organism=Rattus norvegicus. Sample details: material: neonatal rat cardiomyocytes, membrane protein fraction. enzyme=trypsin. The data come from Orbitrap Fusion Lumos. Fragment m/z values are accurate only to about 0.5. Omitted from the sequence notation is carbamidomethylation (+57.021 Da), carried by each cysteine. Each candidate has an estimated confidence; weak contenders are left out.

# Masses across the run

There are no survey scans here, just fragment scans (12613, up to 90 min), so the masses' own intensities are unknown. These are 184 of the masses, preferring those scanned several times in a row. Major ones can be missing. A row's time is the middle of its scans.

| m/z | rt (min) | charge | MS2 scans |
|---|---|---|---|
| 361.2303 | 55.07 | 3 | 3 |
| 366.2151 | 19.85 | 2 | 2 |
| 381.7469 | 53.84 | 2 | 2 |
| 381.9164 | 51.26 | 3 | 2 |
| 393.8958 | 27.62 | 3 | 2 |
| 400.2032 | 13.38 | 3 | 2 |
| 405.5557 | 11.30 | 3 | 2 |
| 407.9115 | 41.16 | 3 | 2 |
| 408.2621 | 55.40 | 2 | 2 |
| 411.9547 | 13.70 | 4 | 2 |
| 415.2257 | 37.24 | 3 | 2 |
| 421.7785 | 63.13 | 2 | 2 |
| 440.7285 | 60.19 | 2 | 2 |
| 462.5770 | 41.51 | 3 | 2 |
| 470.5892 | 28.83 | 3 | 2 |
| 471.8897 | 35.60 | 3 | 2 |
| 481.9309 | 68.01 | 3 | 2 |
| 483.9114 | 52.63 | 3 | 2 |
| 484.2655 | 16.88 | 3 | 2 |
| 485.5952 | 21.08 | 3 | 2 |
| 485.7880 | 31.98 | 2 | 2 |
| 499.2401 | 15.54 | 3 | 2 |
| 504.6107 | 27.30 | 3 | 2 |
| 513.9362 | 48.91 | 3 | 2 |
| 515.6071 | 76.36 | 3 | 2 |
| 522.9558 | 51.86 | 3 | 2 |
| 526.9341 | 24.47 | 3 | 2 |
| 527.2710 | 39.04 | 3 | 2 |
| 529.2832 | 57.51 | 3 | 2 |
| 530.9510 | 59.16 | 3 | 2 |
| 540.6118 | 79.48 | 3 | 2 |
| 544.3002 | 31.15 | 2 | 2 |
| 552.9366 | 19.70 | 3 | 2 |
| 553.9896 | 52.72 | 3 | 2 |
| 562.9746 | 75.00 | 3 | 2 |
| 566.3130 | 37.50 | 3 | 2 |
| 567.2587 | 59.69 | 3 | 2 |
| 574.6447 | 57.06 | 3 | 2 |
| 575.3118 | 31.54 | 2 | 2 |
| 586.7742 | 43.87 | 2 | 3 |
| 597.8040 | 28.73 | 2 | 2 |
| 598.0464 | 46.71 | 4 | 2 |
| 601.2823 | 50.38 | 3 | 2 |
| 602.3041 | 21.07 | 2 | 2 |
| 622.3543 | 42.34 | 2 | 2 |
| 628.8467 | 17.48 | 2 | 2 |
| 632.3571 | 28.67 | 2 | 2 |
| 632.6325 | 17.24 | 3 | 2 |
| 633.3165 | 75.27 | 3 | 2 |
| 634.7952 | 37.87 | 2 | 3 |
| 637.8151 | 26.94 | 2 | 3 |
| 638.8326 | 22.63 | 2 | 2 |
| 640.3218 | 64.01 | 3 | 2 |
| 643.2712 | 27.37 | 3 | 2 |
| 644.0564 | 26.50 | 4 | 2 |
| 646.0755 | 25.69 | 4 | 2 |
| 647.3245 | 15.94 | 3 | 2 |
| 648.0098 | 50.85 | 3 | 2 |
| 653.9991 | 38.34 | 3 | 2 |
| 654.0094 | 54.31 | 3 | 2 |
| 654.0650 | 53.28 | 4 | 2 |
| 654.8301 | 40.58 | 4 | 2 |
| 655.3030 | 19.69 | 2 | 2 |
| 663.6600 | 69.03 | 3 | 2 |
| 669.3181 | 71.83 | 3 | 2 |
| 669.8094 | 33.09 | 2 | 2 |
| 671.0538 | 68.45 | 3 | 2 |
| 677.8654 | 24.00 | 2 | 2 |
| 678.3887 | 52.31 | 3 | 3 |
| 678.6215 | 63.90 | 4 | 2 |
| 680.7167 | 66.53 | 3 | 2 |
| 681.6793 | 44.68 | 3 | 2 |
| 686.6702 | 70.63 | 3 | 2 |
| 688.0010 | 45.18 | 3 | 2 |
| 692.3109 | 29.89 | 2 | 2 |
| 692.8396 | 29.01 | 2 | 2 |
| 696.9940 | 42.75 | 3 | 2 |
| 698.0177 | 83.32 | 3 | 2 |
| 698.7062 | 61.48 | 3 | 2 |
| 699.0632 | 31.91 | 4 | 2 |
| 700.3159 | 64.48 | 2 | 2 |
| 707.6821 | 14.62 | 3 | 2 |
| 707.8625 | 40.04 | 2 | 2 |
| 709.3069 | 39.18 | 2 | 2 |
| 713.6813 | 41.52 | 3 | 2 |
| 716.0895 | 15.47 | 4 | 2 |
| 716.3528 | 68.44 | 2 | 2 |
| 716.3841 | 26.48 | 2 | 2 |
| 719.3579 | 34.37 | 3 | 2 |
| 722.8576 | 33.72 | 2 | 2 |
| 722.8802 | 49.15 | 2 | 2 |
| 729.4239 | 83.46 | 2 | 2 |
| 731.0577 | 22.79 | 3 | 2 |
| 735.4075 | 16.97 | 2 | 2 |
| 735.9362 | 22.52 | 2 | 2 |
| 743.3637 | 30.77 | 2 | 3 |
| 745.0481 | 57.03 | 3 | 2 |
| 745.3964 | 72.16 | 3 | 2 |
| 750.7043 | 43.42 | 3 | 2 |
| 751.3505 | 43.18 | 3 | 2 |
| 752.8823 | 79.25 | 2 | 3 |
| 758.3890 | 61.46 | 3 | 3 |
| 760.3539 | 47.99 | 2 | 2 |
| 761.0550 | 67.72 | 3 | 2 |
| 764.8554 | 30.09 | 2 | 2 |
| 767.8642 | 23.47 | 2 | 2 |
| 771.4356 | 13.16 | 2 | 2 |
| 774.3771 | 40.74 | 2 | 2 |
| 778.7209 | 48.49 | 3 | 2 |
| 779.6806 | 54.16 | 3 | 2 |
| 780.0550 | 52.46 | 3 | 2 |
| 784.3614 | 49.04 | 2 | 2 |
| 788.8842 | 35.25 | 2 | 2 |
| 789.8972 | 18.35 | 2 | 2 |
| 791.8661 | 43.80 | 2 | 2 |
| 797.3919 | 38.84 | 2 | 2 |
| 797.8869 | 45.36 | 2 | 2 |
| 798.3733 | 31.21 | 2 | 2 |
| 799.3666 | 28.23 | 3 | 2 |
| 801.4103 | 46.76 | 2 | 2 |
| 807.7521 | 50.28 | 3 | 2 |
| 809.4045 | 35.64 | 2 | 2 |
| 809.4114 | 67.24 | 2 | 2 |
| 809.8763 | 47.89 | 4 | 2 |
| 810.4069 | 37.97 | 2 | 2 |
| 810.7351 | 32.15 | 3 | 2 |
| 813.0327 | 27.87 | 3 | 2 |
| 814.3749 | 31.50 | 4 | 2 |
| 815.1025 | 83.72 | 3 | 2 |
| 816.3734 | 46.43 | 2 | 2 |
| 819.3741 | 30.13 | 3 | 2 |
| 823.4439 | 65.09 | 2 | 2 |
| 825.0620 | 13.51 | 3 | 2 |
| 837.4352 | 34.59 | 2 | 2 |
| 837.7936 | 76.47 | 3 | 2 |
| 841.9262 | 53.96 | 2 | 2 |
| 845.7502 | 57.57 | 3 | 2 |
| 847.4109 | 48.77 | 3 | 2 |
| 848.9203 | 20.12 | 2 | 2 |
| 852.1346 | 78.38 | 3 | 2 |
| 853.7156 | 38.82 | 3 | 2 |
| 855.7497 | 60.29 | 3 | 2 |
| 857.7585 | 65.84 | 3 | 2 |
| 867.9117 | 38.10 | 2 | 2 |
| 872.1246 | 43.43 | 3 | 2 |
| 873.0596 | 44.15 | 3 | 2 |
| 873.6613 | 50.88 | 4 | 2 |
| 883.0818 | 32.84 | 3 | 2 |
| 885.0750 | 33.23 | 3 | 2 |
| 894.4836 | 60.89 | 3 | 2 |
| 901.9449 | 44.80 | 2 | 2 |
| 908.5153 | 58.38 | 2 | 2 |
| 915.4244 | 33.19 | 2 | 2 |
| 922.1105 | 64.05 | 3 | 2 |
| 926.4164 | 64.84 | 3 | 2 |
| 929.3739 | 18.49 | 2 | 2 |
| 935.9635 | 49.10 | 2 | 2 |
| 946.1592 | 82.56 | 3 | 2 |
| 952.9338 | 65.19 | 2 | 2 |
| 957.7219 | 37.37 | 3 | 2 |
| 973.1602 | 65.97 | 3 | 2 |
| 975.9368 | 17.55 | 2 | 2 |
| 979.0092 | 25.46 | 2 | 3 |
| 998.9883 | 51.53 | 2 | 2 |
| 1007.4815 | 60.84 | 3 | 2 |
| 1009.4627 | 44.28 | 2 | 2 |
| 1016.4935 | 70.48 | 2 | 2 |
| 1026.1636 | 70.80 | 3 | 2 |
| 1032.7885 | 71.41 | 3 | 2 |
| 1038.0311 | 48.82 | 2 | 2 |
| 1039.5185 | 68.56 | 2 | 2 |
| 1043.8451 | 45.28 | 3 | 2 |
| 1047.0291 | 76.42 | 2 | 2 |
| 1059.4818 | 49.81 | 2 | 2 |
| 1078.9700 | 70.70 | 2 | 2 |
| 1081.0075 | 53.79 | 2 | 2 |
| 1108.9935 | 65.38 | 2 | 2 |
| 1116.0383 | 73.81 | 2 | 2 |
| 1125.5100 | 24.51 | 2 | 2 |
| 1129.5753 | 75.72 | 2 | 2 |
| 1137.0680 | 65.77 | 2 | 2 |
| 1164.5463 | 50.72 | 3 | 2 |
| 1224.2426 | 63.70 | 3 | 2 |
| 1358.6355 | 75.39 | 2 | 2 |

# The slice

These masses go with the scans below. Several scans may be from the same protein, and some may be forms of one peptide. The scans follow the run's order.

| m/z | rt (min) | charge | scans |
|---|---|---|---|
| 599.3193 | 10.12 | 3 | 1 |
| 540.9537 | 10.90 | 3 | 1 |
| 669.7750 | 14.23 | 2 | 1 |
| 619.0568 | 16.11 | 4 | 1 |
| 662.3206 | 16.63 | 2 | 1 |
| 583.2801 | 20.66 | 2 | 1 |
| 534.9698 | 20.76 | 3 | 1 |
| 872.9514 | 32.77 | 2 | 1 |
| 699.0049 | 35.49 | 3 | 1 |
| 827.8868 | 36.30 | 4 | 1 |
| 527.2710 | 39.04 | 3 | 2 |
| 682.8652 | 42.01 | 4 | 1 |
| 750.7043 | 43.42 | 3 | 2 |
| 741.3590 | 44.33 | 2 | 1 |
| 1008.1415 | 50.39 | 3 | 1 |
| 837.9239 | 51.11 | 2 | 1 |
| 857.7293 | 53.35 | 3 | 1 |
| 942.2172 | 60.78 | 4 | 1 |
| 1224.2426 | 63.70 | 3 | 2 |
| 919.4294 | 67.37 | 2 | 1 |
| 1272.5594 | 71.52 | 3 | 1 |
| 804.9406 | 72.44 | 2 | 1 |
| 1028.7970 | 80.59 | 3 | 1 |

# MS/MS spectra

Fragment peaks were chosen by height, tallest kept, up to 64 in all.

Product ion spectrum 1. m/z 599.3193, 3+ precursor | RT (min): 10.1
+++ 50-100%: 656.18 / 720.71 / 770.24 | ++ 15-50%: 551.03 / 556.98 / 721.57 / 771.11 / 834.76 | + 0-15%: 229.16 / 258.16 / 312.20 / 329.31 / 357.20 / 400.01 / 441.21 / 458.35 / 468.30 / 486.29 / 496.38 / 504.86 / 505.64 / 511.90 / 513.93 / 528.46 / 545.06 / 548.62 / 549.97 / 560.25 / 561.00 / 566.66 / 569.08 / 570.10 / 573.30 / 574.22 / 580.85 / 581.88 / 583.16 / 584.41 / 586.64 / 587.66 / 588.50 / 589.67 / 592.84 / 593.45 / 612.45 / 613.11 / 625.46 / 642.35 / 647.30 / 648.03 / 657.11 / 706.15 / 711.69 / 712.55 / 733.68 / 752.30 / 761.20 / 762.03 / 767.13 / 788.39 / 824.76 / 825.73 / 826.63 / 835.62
Annotation: 528.46 [y4], 504.86 [y8²⁺], 612.45 [y10²⁺ +SQ], 656.18 [y11²⁺ +S], 720.71 [y12²⁺ +E], 770.24 [y13²⁺ +V], 834.76 [y14²⁺ +E], 556.98 [y14³⁺], 258.16 [b3 +GAE], 357.20 [b4 +V], 486.29 [b5 +E], 573.30 [b6 +S], 551.03 [b15³⁺ or y14-H2O³⁺], 825.73 [b15²⁺ or y14-H2O²⁺]
Sequence: GAEVESSQPLRNPQRK (0.99)

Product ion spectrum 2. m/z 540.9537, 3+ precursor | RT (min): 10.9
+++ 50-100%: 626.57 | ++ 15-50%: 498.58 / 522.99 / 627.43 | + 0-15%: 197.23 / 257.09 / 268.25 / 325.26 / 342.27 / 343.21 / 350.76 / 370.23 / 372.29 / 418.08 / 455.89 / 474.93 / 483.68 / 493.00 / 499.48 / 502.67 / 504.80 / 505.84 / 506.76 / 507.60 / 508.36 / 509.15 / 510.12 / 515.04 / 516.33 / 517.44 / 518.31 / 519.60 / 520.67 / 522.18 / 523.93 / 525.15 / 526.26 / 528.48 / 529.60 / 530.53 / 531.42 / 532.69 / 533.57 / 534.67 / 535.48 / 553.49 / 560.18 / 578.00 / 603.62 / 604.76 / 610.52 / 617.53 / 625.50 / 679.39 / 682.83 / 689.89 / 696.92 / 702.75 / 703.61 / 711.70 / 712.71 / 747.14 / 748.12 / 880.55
Annotation: 372.29 [y4], 626.57 [y13²⁺], 682.83 [y14²⁺ +L], 711.70 [y15²⁺ +G], 747.14 [y16²⁺ +A], 498.58 [y16³⁺], 257.09 [b4], 370.23 [b5 +L], 625.50 [b14²⁺], 526.26 [y6-H2O], 342.27 [a5]
Sequence: GAAGLPGPKGDRGDAGPK (0.90)

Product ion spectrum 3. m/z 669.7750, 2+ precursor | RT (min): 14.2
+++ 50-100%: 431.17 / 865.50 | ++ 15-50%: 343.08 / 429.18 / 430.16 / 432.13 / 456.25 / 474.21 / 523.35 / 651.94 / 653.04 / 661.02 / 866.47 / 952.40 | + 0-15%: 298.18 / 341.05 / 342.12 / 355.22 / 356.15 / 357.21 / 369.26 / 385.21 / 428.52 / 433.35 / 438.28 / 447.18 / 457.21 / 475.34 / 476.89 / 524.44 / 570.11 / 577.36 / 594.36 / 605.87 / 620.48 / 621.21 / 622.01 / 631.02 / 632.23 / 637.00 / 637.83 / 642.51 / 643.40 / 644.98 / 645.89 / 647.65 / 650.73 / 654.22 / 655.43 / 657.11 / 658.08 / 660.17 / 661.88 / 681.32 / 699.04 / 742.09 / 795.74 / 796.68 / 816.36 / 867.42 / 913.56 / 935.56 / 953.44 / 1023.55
Annotation: 523.35 [y4], 594.36 [y5 +A], 681.32 [y6 +S], 865.50 [y8 +PS], 952.40 [y9 +S], 1023.55 [y10 +A], 474.21 [b5], 658.08 [b7 +PS], 816.36 [b9 +SA], 577.36 [y5-NH3], 298.18 [b3-H2O], 369.26 [b4-H2O], 456.25 [b5-H2O], 661.02 [p-H2O²⁺], 457.21 [b5-H2O iso1], 475.34 [b5 iso1], 524.44 [y4 iso1], 866.47 [y8 iso1], 953.44 [y9 iso1]
Sequence: EADASPSSAGMCR (0.99)

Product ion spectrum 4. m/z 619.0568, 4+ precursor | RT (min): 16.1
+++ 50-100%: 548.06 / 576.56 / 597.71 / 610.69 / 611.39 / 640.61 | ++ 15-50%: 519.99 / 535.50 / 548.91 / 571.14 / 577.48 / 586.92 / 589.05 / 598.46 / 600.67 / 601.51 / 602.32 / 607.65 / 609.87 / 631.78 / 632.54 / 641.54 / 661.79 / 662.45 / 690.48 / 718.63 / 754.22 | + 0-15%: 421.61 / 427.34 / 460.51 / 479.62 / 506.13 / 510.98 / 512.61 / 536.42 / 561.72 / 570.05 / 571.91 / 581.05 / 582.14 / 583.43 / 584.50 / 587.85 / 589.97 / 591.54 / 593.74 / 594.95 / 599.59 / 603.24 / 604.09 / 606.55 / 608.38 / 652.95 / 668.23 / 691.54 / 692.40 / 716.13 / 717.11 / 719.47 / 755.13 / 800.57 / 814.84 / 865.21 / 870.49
Annotation: 640.61 [y13²⁺], 718.63 [y15²⁺ +GV], 754.22 [y16²⁺ +A], 535.50 [y17³⁺ +P], 586.92 [y19³⁺ +PG], 870.49 [b10], 519.99 [b12²⁺ +PA], 597.71 [b14²⁺ +GV], 661.79 [b15²⁺ +Q], 652.95 [b15-H2O²⁺], 548.06 [b13²⁺ or y11²⁺]
Sequence: GDTGAKGEPGPAGVQGPPGPAGEEGKR (0.90)

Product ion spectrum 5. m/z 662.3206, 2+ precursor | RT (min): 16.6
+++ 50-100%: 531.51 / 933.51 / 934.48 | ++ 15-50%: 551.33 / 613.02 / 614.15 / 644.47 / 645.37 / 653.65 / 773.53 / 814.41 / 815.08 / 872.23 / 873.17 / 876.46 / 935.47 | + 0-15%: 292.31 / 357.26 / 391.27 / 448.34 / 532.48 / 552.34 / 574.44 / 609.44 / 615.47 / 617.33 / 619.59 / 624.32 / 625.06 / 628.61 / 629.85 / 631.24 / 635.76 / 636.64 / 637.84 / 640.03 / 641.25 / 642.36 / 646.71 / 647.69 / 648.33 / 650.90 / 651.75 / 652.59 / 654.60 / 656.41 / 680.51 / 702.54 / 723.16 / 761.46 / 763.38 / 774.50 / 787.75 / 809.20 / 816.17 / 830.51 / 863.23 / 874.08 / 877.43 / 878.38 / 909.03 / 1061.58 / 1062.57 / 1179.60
Annotation: 551.33 [y4], 876.46 [y7 +PLD], 933.51 [y8 +G], 1061.58 [y9 +K], 531.51 [y9²⁺], 613.02 [y10²⁺ +Y], 448.34 [b4], 773.53 [b7 +PLD], 648.33 [y5-H2O], 761.46 [y6-H2O], 653.65 [p-H2O²⁺], 552.34 [y4 iso1], 774.50 [b7 iso1], 877.43 [y7 iso1], 934.48 [y8 iso1], 1062.57 [y9 iso1]
Sequence: VYKGPLDCSER (0.99)

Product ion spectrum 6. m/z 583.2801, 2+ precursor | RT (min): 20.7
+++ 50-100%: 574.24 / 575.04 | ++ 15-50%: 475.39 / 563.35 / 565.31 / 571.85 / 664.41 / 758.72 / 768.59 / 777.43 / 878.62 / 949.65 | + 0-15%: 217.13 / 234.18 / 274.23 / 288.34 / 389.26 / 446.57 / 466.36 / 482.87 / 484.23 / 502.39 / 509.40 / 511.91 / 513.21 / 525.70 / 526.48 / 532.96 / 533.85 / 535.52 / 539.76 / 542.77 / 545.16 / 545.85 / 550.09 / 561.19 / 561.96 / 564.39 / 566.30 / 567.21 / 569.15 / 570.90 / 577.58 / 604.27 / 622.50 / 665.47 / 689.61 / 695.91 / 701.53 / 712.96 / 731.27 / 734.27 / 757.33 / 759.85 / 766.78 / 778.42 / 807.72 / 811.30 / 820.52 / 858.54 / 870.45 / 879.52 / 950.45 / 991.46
Annotation: 274.23 [y2 +VR], 563.35 [y4 +CE], 664.41 [y5 +T], 777.43 [y6 +L], 878.62 [y7 +T], 949.65 [y8 +A], 475.39 [y8²⁺], 217.13 [b2 +SE], 288.34 [b3 +A], 389.26 [b4 +T], 502.39 [b5 +L], 991.46 [b9], 484.23 [b5-H2O], 574.24 [p-H2O²⁺], 564.39 [y4 iso1], 665.47 [y5 iso1], 778.42 [y6 iso1], 879.52 [y7 iso1]
Sequence: SEATLTCEVR (0.99)

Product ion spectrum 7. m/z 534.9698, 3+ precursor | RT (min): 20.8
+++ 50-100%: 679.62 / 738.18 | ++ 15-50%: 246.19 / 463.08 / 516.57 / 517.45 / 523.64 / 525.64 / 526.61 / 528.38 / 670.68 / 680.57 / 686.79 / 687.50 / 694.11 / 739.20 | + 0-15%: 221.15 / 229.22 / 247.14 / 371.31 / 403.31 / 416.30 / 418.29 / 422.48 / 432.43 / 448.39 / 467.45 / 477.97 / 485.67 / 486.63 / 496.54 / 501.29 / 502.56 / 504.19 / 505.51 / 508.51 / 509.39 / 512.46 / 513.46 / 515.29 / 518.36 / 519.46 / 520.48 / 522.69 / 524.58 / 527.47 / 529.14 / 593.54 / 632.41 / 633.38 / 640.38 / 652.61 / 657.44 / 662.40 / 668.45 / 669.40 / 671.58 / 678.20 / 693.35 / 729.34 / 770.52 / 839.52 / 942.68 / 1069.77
Annotation: 246.19 [y2 +AR], 418.29 [y4 +GD], 632.41 [y6 +TI], 1069.77 [y10], 738.18 [y13²⁺ +NYK], 422.48 [b7²⁺], 593.54 [b10²⁺ +QTI], 679.62 [b12²⁺ +GD], 229.22 [y2-NH3], 670.68 [b12-H2O²⁺], 633.38 [y6 iso1]
Sequence: KNYKPVLQTIGDAR (0.90)

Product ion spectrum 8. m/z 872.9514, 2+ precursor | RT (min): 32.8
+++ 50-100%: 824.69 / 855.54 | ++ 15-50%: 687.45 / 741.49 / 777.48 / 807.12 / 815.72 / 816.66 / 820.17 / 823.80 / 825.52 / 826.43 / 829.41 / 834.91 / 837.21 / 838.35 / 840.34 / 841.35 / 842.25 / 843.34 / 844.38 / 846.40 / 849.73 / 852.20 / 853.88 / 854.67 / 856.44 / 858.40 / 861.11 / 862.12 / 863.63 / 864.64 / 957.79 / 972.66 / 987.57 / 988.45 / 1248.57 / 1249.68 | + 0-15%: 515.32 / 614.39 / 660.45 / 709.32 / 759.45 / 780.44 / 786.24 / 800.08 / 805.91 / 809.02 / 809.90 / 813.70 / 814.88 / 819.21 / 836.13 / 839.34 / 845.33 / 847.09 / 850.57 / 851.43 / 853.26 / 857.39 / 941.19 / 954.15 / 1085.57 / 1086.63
Annotation: 843.34 [y7], 1085.57 [y9 +NQ], 1248.57 [y10 +Y], 780.44 [y13²⁺ +IVV], 660.45 [b6], 844.38 [y7 iso1], 1249.68 [y10 iso1]
Sequence: GKIVVYNQPYTDYGK (0.90)

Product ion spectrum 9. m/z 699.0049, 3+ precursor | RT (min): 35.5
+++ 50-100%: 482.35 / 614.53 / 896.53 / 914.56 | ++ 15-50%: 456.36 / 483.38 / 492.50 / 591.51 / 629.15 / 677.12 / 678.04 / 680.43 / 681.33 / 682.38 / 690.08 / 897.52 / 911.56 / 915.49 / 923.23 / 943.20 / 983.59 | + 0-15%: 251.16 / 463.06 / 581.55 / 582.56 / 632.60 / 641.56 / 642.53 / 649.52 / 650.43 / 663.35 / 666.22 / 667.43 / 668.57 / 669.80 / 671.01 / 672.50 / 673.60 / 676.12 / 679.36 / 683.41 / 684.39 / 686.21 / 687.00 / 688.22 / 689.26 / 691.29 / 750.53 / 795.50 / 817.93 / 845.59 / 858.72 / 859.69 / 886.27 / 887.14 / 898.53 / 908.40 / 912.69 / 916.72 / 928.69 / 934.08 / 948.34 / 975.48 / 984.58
Annotation: 983.59 [y8], 923.23 [y16²⁺], 251.16 [b2 +HL], 681.33 [a6], 984.58 [y8 iso1]
Sequence: HLQDNTFAANPHLESLCK (0.90)

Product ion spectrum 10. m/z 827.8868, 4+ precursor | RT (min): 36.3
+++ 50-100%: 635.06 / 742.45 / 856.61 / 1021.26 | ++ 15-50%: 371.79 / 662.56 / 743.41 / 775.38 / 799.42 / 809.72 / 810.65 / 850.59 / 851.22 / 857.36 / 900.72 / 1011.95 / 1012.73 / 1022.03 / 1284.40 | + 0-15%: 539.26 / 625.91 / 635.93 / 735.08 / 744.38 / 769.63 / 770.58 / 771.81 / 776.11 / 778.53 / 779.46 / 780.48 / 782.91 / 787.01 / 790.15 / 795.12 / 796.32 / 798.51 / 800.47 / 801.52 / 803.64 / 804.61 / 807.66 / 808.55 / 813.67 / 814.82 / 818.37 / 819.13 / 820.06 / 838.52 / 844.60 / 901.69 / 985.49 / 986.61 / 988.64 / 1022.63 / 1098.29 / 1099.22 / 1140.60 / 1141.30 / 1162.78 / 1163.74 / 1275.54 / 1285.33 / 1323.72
Annotation: 742.45 [y7], 371.79 [y7²⁺], 985.49 [y10 +N[Deamidated]GA], 635.06 [y13²⁺ +PGE], 807.66 [b18²⁺], 900.72 [b20²⁺ +GE], 1021.26 [b23²⁺ +PGS], 1098.29 [b25²⁺ +PG], 1162.78 [b26²⁺ +E], 1284.40 [b29²⁺ +N[Deamidated]GA], 856.61 [b29³⁺], 796.32 [y8-NH3], 798.51 [b18-H2O²⁺], 1011.95 [b23-H2O²⁺], 1323.72 [b30-H2O²⁺], 986.61 [y10 iso1]
Sequence: GFSGLDGAKGDTGPAGPKGEPGSPGEN[Deamidated]GAPGQMGPR (0.85); alternatively something unlisted (0.15)

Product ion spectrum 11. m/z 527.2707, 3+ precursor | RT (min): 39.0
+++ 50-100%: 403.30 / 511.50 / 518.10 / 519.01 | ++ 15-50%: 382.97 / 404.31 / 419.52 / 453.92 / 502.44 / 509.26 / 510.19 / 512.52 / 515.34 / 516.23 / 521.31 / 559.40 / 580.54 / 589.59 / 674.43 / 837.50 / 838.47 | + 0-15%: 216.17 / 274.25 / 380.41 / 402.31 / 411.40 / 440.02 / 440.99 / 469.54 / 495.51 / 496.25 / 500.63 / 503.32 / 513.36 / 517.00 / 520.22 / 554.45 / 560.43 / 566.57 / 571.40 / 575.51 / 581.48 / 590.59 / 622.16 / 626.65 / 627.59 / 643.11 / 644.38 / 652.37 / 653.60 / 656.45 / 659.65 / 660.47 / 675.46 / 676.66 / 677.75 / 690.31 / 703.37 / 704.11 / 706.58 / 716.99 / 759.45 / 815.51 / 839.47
Annotation: 274.25 [y2 +VR], 403.30 [y3 +E], 559.40 [y5 +GV], 674.43 [y6 +D], 627.59 [y11²⁺], 644.38 [b6], 759.45 [b7 +D], 380.41 [b7²⁺], 453.92 [b8²⁺ +F], 511.50 [b9²⁺ +D], 589.59 [b11²⁺ +GV], 703.37 [b13²⁺ +EV], 656.45 [y6-H2O], 580.54 [b11-H2O²⁺], 515.34 [a5], 411.40 [y7²⁺ or b4-NH3], 502.44 [y4 or b9-H2O²⁺], 404.31 [y3 iso1], 560.43 [y5 iso1], 675.46 [y6 iso1]
Sequence: VKVTDTDFDGVEVR (0.99)

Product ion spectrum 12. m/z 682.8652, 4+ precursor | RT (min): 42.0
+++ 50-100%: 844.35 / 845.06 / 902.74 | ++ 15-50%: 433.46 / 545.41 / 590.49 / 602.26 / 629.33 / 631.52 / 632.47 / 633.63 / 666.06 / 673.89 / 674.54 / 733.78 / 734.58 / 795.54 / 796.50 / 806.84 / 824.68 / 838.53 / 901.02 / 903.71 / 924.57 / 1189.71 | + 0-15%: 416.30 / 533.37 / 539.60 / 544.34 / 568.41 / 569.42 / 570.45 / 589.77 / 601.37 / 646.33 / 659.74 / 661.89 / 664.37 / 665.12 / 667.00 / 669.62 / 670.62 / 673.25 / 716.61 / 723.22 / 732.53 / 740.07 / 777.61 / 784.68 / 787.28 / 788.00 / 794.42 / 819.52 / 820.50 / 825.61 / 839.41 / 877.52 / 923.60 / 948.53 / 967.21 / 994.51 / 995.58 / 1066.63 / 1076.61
Annotation: 433.46 [y7²⁺], 633.63 [y11²⁺], 784.68 [y14²⁺ +TSN], 806.84 [y22³⁺], 844.35 [y23³⁺ +L], 732.53 [b14²⁺]
Sequence: VVLSLQHTPDATSNSTPDPQRVPLR (0.99)

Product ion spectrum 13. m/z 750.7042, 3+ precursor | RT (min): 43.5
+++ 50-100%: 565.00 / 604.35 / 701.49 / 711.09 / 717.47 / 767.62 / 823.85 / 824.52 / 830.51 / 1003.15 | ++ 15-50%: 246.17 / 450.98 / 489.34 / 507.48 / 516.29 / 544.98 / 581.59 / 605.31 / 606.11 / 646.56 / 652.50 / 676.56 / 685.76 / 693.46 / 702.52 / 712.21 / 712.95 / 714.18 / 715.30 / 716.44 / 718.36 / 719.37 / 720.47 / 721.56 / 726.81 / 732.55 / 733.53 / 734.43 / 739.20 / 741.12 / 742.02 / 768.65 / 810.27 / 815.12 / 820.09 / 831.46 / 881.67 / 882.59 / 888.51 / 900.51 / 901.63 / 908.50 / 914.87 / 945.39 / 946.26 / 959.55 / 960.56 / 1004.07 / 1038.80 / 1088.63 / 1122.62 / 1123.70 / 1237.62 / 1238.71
Annotation: 246.17 [y2 +AR], 489.34 [y4 +QD], 604.35 [y5 +D], 717.47 [y6 +I], 830.51 [y7 +L], 959.55 [y8 +E], 1122.62 [y9 +Y], 1237.62 [y10 +D], 900.51 [b9], 450.98 [b9²⁺], 507.48 [b10²⁺ +I], 565.00 [b11²⁺ +D], 646.56 [b12²⁺ +Y], 711.09 [b13²⁺ +E], 767.62 [b14²⁺ +L], 823.85 [b15²⁺ +I], 881.67 [b16²⁺ +D], 945.39 [b17²⁺ +Q], 1003.15 [b18²⁺ +D], 1038.80 [b19²⁺ +A], 815.12 [b15-H2O²⁺], 605.31 [y5 iso1], 718.36 [y6 iso1], 831.46 [y7 iso1], 901.63 [b9 iso1], 960.56 [y8 iso1], 1238.71 [y10 iso1]
Sequence: GKRAEDGSVIDYELIDQDAR (0.99)

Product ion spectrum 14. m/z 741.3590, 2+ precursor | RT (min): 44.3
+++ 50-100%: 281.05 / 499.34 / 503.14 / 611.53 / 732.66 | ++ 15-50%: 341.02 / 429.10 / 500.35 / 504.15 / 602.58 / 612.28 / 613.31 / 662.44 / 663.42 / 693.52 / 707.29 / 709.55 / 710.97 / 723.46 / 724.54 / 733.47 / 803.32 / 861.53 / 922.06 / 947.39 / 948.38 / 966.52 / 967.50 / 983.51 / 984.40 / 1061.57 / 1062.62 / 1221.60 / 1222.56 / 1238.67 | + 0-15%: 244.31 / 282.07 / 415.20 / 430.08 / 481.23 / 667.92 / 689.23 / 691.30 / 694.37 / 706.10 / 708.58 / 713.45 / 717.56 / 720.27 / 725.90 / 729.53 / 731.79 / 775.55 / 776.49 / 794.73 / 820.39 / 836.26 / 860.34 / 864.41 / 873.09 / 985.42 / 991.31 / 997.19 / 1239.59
Annotation: 244.31 [y2 +PK], 499.34 [y5 +PGT], 662.44 [y6 +Y], 775.55 [y7 +I], 947.39 [y9 +GD], 1061.57 [y10 +N], 1221.60 [y11 +C], 611.53 [y11²⁺], 667.92 [y12²⁺ +I], 707.29 [b6], 820.39 [b7 +I], 983.51 [b8 +Y], 1238.67 [b11 +PGT], 689.23 [b6-H2O], 803.32 [b7-NH3], 732.66 [p-H2O²⁺], 500.35 [y5 iso1], 663.42 [y6 iso1], 984.40 [b8 iso1], 1062.62 [y10 iso1], 1222.56 [y11 iso1], 1239.59 [b11 iso1]
Sequence: FICNGDIYPGTPK (0.99)

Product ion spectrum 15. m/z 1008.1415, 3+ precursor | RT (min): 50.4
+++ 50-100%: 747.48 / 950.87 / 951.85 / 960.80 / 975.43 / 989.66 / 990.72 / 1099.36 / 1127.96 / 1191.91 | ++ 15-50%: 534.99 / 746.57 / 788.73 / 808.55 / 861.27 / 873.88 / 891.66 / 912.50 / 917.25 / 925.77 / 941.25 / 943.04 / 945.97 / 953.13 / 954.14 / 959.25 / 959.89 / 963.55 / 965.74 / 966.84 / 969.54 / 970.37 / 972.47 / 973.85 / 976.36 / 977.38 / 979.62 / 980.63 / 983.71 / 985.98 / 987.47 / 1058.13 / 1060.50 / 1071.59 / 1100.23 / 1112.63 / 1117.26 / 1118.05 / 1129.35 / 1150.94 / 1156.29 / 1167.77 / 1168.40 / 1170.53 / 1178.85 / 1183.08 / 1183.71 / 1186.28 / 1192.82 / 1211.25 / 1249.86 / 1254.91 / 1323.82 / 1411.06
Annotation: 912.50 [y7], 969.54 [y8 +G], 534.99 [y9²⁺ +V], 1183.71 [y10 +D], 1167.77 [y20²⁺], 1211.25 [y21²⁺ +S], 1254.91 [y22²⁺ +S], 975.43 [y26³⁺], 1323.82 [b24²⁺], 1099.36 [y19²⁺ or b21²⁺]
Sequence: VASEQSSHPTCTVGVWIDVGSRYETEK (0.70); alternatively something unlisted (0.30)

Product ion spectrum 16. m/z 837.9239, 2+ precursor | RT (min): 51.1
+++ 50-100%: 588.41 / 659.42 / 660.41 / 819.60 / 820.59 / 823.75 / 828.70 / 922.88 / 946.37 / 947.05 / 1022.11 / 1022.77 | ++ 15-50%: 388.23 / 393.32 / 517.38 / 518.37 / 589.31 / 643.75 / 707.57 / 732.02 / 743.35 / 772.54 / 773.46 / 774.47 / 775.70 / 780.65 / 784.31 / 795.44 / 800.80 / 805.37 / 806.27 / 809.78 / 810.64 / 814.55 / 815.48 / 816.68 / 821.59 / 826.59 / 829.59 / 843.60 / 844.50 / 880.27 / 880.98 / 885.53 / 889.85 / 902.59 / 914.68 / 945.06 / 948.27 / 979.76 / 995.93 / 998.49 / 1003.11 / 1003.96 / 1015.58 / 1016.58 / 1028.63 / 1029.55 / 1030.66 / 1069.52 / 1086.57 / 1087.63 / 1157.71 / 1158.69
Annotation: 588.41 [y5], 659.42 [y6 +A], 772.54 [y7 +L], 998.49 [b9-H2O], 1069.52 [b10-H2O], 885.53 [b8-H2O or y8-H2O], 828.70 [p-H2O²⁺]
Sequence: LLDTVDDMLANDIAR (0.60); alternatively something unlisted (0.40)

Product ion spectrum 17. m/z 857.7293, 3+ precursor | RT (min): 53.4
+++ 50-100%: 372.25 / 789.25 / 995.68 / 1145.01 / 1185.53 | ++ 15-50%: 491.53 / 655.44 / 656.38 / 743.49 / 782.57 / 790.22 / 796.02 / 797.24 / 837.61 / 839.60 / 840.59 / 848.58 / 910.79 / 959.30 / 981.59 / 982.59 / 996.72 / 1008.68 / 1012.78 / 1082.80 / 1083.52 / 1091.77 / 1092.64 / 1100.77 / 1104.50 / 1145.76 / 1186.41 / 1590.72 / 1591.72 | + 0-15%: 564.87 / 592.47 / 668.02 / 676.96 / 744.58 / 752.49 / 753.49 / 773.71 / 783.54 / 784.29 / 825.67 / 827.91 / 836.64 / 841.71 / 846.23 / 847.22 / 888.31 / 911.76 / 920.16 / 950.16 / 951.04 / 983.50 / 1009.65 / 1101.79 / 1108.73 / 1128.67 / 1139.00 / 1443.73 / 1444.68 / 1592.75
Annotation: 372.25 [y3 +PQK], 655.44 [y6 +PSV], 981.59 [y9 +PTQ], 491.53 [y9²⁺], 1128.67 [y10 +F], 564.87 [y10²⁺], 837.61 [y15²⁺], 888.31 [y16²⁺ +T], 797.24 [b6], 1083.52 [b9 +TGQ], 1443.73 [b12 +TCV], 1590.72 [b13 +F], 796.02 [b13²⁺], 1100.77 [b19²⁺], 950.16 [b16-H2O²⁺], 1091.77 [b19-H2O²⁺], 656.38 [y6 iso1], 982.59 [y9 iso1], 1444.68 [b12 iso1], 1591.72 [b13 iso1]
Sequence: VYCNMETGQTCVFPTQPSVPQK (0.90)

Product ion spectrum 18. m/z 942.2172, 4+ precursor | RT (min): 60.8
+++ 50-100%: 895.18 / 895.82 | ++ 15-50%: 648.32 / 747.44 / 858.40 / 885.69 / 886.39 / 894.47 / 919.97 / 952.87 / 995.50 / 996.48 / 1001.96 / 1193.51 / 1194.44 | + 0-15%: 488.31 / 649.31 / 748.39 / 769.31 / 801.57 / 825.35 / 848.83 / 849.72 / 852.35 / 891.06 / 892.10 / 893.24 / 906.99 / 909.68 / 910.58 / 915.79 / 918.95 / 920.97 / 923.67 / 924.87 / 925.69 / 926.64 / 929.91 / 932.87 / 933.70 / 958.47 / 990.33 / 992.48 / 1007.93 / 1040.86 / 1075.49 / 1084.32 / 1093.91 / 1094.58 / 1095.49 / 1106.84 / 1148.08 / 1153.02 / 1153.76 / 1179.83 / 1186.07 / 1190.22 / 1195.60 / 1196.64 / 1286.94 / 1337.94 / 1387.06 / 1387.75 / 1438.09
Annotation: 488.31 [y4], 648.32 [y5 +C], 747.44 [y6 +V], 894.47 [y7 +F], 995.50 [y8 +T], 1094.58 [y9 +V], 1195.60 [y10 +T], 801.57 [b14²⁺], 1040.86 [b18²⁺], 924.87 [b25³⁺], 1093.91 [b29³⁺], 649.31 [y5 iso1], 748.39 [y6 iso1], 996.48 [y8 iso1], 1095.49 [y9 iso1], 1196.64 [y10 iso1]
Sequence: LVLTYVKEEGEKPDFCNGHSPAVTVTFVCPSER (0.90)

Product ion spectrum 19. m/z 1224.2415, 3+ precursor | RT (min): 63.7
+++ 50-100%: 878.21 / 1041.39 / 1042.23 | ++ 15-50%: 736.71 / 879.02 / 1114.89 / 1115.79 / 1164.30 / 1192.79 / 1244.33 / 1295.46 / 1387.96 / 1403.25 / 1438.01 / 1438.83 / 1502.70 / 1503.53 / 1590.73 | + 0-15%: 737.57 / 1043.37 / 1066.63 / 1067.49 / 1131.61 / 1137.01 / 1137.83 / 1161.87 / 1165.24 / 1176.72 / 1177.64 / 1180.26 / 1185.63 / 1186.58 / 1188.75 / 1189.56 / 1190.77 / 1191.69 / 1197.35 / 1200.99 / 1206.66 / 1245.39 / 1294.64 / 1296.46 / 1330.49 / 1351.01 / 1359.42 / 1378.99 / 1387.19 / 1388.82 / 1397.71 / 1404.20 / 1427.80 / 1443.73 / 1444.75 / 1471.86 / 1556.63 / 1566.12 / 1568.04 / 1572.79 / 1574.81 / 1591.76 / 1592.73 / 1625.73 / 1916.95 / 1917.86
Against scan 17, this peptide measures about 1099.54 Da heavier. The peaks in common include scan 17's b12 and b13. Shifted by that mass, divided by the ion's charge: that scan's y3 to 1471.86 (y12 here), y9²⁺ to 1041.39 (y18²⁺ here), y10²⁺ to 1114.89 (y19²⁺ here), y15²⁺ to 1387.19 (y24²⁺ here), y16²⁺ to 1438.01 (y25²⁺ here).
Annotation: 1471.86 [y12], 878.21 [y15²⁺ +PSV], 1041.39 [y18²⁺ +PTQ], 1114.89 [y19²⁺ +F], 1164.30 [y20²⁺ +V], 1244.33 [y21²⁺ +C], 1294.64 [y22²⁺ +T], 1387.19 [y24²⁺ +GQ], 1438.01 [y25²⁺ +T], 1502.70 [y26²⁺ +E], 1568.04 [y27²⁺ +M], 1137.01 [y29³⁺ +CN], 1443.73 [b12], 1590.73 [b13 +F], 1916.95 [b16 +PTQ], 1444.75 [b12 iso1], 1591.76 [b13 iso1], 1917.86 [b16 iso1]
Sequence: VYCNMETGQTCVFPTQPSVPQKNWYISPNPK (0.90)

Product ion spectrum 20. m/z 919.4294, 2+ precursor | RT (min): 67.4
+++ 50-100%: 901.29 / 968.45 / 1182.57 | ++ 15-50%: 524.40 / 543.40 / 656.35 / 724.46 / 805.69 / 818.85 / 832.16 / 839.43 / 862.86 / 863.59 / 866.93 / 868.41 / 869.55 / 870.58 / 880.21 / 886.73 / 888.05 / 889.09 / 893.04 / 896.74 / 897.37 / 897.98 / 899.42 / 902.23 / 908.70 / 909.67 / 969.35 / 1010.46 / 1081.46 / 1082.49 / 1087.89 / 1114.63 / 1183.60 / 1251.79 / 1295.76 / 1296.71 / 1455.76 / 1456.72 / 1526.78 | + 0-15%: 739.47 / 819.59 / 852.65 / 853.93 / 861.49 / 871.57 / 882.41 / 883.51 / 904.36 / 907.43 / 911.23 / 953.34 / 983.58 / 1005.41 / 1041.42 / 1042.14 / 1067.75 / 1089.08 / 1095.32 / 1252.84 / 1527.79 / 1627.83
Annotation: 524.40 [y4], 724.46 [y6 +AE], 839.43 [y7 +D], 968.45 [y8 +E], 1081.46 [y9 +I], 1182.57 [y10 +T], 1295.76 [y11 +I], 1455.76 [y12 +C], 1526.78 [y13 +A], 1627.83 [y14 +T], 862.86 [y15²⁺ +P], 543.40 [b5], 656.35 [b6 +I], 870.58 [b8 +TI], 1114.63 [b10 +ED], 739.47 [b7-H2O], 871.57 [b8 iso1], 969.35 [y8 iso1], 1082.49 [y9 iso1], 1183.60 [y10 iso1], 1456.72 [y12 iso1], 1527.79 [y13 iso1]
Sequence: IPTACITIEDAEMMSR (0.99)

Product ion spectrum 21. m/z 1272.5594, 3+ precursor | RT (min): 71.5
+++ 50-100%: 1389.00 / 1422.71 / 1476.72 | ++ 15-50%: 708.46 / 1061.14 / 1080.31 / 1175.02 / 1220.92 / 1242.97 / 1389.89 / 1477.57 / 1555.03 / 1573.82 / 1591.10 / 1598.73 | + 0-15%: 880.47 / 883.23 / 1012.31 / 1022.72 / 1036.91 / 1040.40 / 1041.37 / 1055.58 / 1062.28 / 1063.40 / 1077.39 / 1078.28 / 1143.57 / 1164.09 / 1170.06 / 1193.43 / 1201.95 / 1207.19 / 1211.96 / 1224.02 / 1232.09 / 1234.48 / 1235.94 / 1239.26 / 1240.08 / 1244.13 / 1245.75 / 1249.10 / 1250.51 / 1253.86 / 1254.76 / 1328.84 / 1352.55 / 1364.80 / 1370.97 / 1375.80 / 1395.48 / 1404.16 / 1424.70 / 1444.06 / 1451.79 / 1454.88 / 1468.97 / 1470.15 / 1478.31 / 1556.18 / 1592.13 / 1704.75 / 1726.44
Annotation: 708.46 [y7], 1036.91 [y21²⁺], 1080.31 [y22²⁺ +S], 1389.00 [y27²⁺], 1591.10 [y30²⁺ +PFC], 1061.14 [y30³⁺], 1040.40 [b8], 1395.48 [b11 +PEE], 1555.03 [b28²⁺], 1012.31 [a8], 1468.97 [y28²⁺ or b26²⁺]
Sequence: EGECCPFCPEEYVSPDAEVIGVEGPKGDPGPQGPR (0.60); alternatively something unlisted (0.40)

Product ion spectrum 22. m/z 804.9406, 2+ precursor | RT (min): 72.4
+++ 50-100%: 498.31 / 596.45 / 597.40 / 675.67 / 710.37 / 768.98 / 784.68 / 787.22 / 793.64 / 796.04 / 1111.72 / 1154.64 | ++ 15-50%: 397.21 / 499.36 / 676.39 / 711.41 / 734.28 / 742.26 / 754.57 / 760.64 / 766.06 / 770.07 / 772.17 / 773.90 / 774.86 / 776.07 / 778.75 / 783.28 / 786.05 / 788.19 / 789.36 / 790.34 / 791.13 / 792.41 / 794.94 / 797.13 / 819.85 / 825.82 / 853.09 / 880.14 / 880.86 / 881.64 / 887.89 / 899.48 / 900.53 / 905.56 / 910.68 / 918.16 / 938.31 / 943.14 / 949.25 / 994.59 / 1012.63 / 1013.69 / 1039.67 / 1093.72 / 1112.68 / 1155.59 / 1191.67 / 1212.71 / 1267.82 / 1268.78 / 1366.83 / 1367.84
Annotation: 397.21 [y3 +YSK], 498.31 [y4 +T], 597.40 [y5 +V], 710.37 [y6 +L], 910.68 [y8 +TV], 1039.67 [y9 +E], 1154.64 [y10 +D], 1267.82 [y11 +I], 1366.83 [y12 +V], 899.48 [b8], 1012.63 [b9 +L], 1111.72 [b10 +V], 1212.71 [b11 +T], 994.59 [b9-H2O], 796.04 [p-H2O²⁺], 499.36 [y4 iso1], 711.41 [y6 iso1], 1013.69 [b9 iso1], 1112.68 [b10 iso1], 1155.59 [y10 iso1], 1268.78 [y11 iso1], 1367.84 [y12 iso1]
Sequence: LEVIDETVLVTYSK (0.99)

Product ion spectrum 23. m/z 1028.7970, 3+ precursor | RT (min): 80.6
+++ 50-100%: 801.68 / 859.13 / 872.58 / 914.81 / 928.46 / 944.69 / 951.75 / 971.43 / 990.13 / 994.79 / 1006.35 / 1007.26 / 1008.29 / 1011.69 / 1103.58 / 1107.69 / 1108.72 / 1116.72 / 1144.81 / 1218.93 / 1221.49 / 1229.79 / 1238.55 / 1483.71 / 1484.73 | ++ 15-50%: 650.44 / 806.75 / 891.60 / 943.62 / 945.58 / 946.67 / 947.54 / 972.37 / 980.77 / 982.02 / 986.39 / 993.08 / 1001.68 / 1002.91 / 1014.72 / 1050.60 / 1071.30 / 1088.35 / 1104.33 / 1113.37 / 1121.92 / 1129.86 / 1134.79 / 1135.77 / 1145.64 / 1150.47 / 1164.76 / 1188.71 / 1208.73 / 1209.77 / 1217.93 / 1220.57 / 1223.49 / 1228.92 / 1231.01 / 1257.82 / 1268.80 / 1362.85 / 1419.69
Annotation: 650.44 [y5], 944.69 [y7 +FF], 1107.69 [y8 +Y], 1208.73 [y9 +T], 1483.71 [y11 +DC], 872.58 [b9], 801.68 [b16²⁺], 859.13 [b17²⁺ +D], 1071.30 [b20²⁺ +CTY], 1144.81 [b21²⁺ +F], 1268.80 [b23²⁺ +FT], 945.58 [y7 iso1], 1108.72 [y8 iso1], 1209.77 [y9 iso1], 1484.73 [y11 iso1]
Sequence: TAGQDGRGEPVFTGEVDCTYFFTWDTK (0.90)

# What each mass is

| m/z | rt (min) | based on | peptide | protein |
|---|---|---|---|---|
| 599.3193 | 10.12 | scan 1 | GAEVESSQPLRNPQRK | Igf2r |
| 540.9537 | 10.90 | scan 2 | GAAGLPGPKGDRGDAGPK | Col1a1 |
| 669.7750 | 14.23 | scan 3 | EADASPSSAGMCR | Nup85 |
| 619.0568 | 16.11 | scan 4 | GDTGAKGEPGPAGVQGPPGPAGEEGKR | Col1a1 |
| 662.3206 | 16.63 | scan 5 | VYKGPLDCSER | Igf2r |
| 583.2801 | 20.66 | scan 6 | SEATLTCEVR | Nectin2 |
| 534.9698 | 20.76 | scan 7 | KNYKPVLQTIGDAR | Nceh1 |
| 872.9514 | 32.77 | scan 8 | GKIVVYNQPYTDYGK | Cpq |
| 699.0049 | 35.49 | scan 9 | HLQDNTFAANPHLESLCK | Nup85 |
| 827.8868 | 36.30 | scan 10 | GFSGLDGAKGDTGPAGPKGEPGSPGEN[Deamidated]GAPGQMGPR | Col1a1 |
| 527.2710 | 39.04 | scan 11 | VKVTDTDFDGVEVR | Nceh1 |
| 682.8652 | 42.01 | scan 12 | VVLSLQHTPDATSNSTPDPQRVPLR | Nup98 |
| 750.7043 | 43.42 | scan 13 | GKRAEDGSVIDYELIDQDAR | Anxa2 |
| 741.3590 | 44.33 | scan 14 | FICNGDIYPGTPK | Igf2r |
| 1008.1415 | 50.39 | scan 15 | VASEQSSHPTCTVGVWIDVGSRYETEK (uncertain) | Uqcrc1, if the peptide is right |
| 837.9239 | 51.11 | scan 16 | LLDTVDDMLANDIAR (uncertain) | - |
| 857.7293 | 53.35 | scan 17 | VYCNMETGQTCVFPTQPSVPQK | Col1a1 |
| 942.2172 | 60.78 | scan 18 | LVLTYVKEEGEKPDFCNGHSPAVTVTFVCPSER | Igf2r |
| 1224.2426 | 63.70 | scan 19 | VYCNMETGQTCVFPTQPSVPQKNWYISPNPK | Col1a1 |
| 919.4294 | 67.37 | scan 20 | IPTACITIEDAEMMSR | Cpq |
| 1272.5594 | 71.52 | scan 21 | EGECCPFCPEEYVSPDAEVIGVEGPKGDPGPQGPR (uncertain) | Col1a1, if the peptide is right |
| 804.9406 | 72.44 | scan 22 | LEVIDETVLVTYSK | Igf2r |
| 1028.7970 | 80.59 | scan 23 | TAGQDGRGEPVFTGEVDCTYFFTWDTK | Igf2r |

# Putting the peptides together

- Scans 1, 5, 14, 18, 22 and 23: 6 peptides of Cation-independent mannose-6-phosphate receptor (Igf2r, G3V824). These scans cover residues 253-285, 430-456, 1031-1043, 2023-2033, 2056-2069 and 2416-2431 of its 2481 residues.
- Scans 2, 4, 10, 17 and 19: 5 peptides of Collagen alpha-1(I) chain (Col1a1, P02454). These scans cover residues 258-293, 432-458, 723-740 and 1278-1308 of its 1453 residues. Scan 21 may belong here too.
- Scans 3 and 9: 2 peptides of Nuclear pore complex protein Nup85 (Nup85, Q4QQS8). These scans cover residues 219-231 and 268-285 of its 656 residues.
- Scans 7 and 11: 2 peptides of Neutral cholesterol ester hydrolase 1 (Nceh1, B2GV54). These scans cover residues 80-93 and 298-311 of its 408 residues.
- Scans 8 and 20: 2 peptides of Carboxypeptidase Q (Cpq, Q6IRK9). These scans cover residues 168-182 and 229-244 of its 472 residues.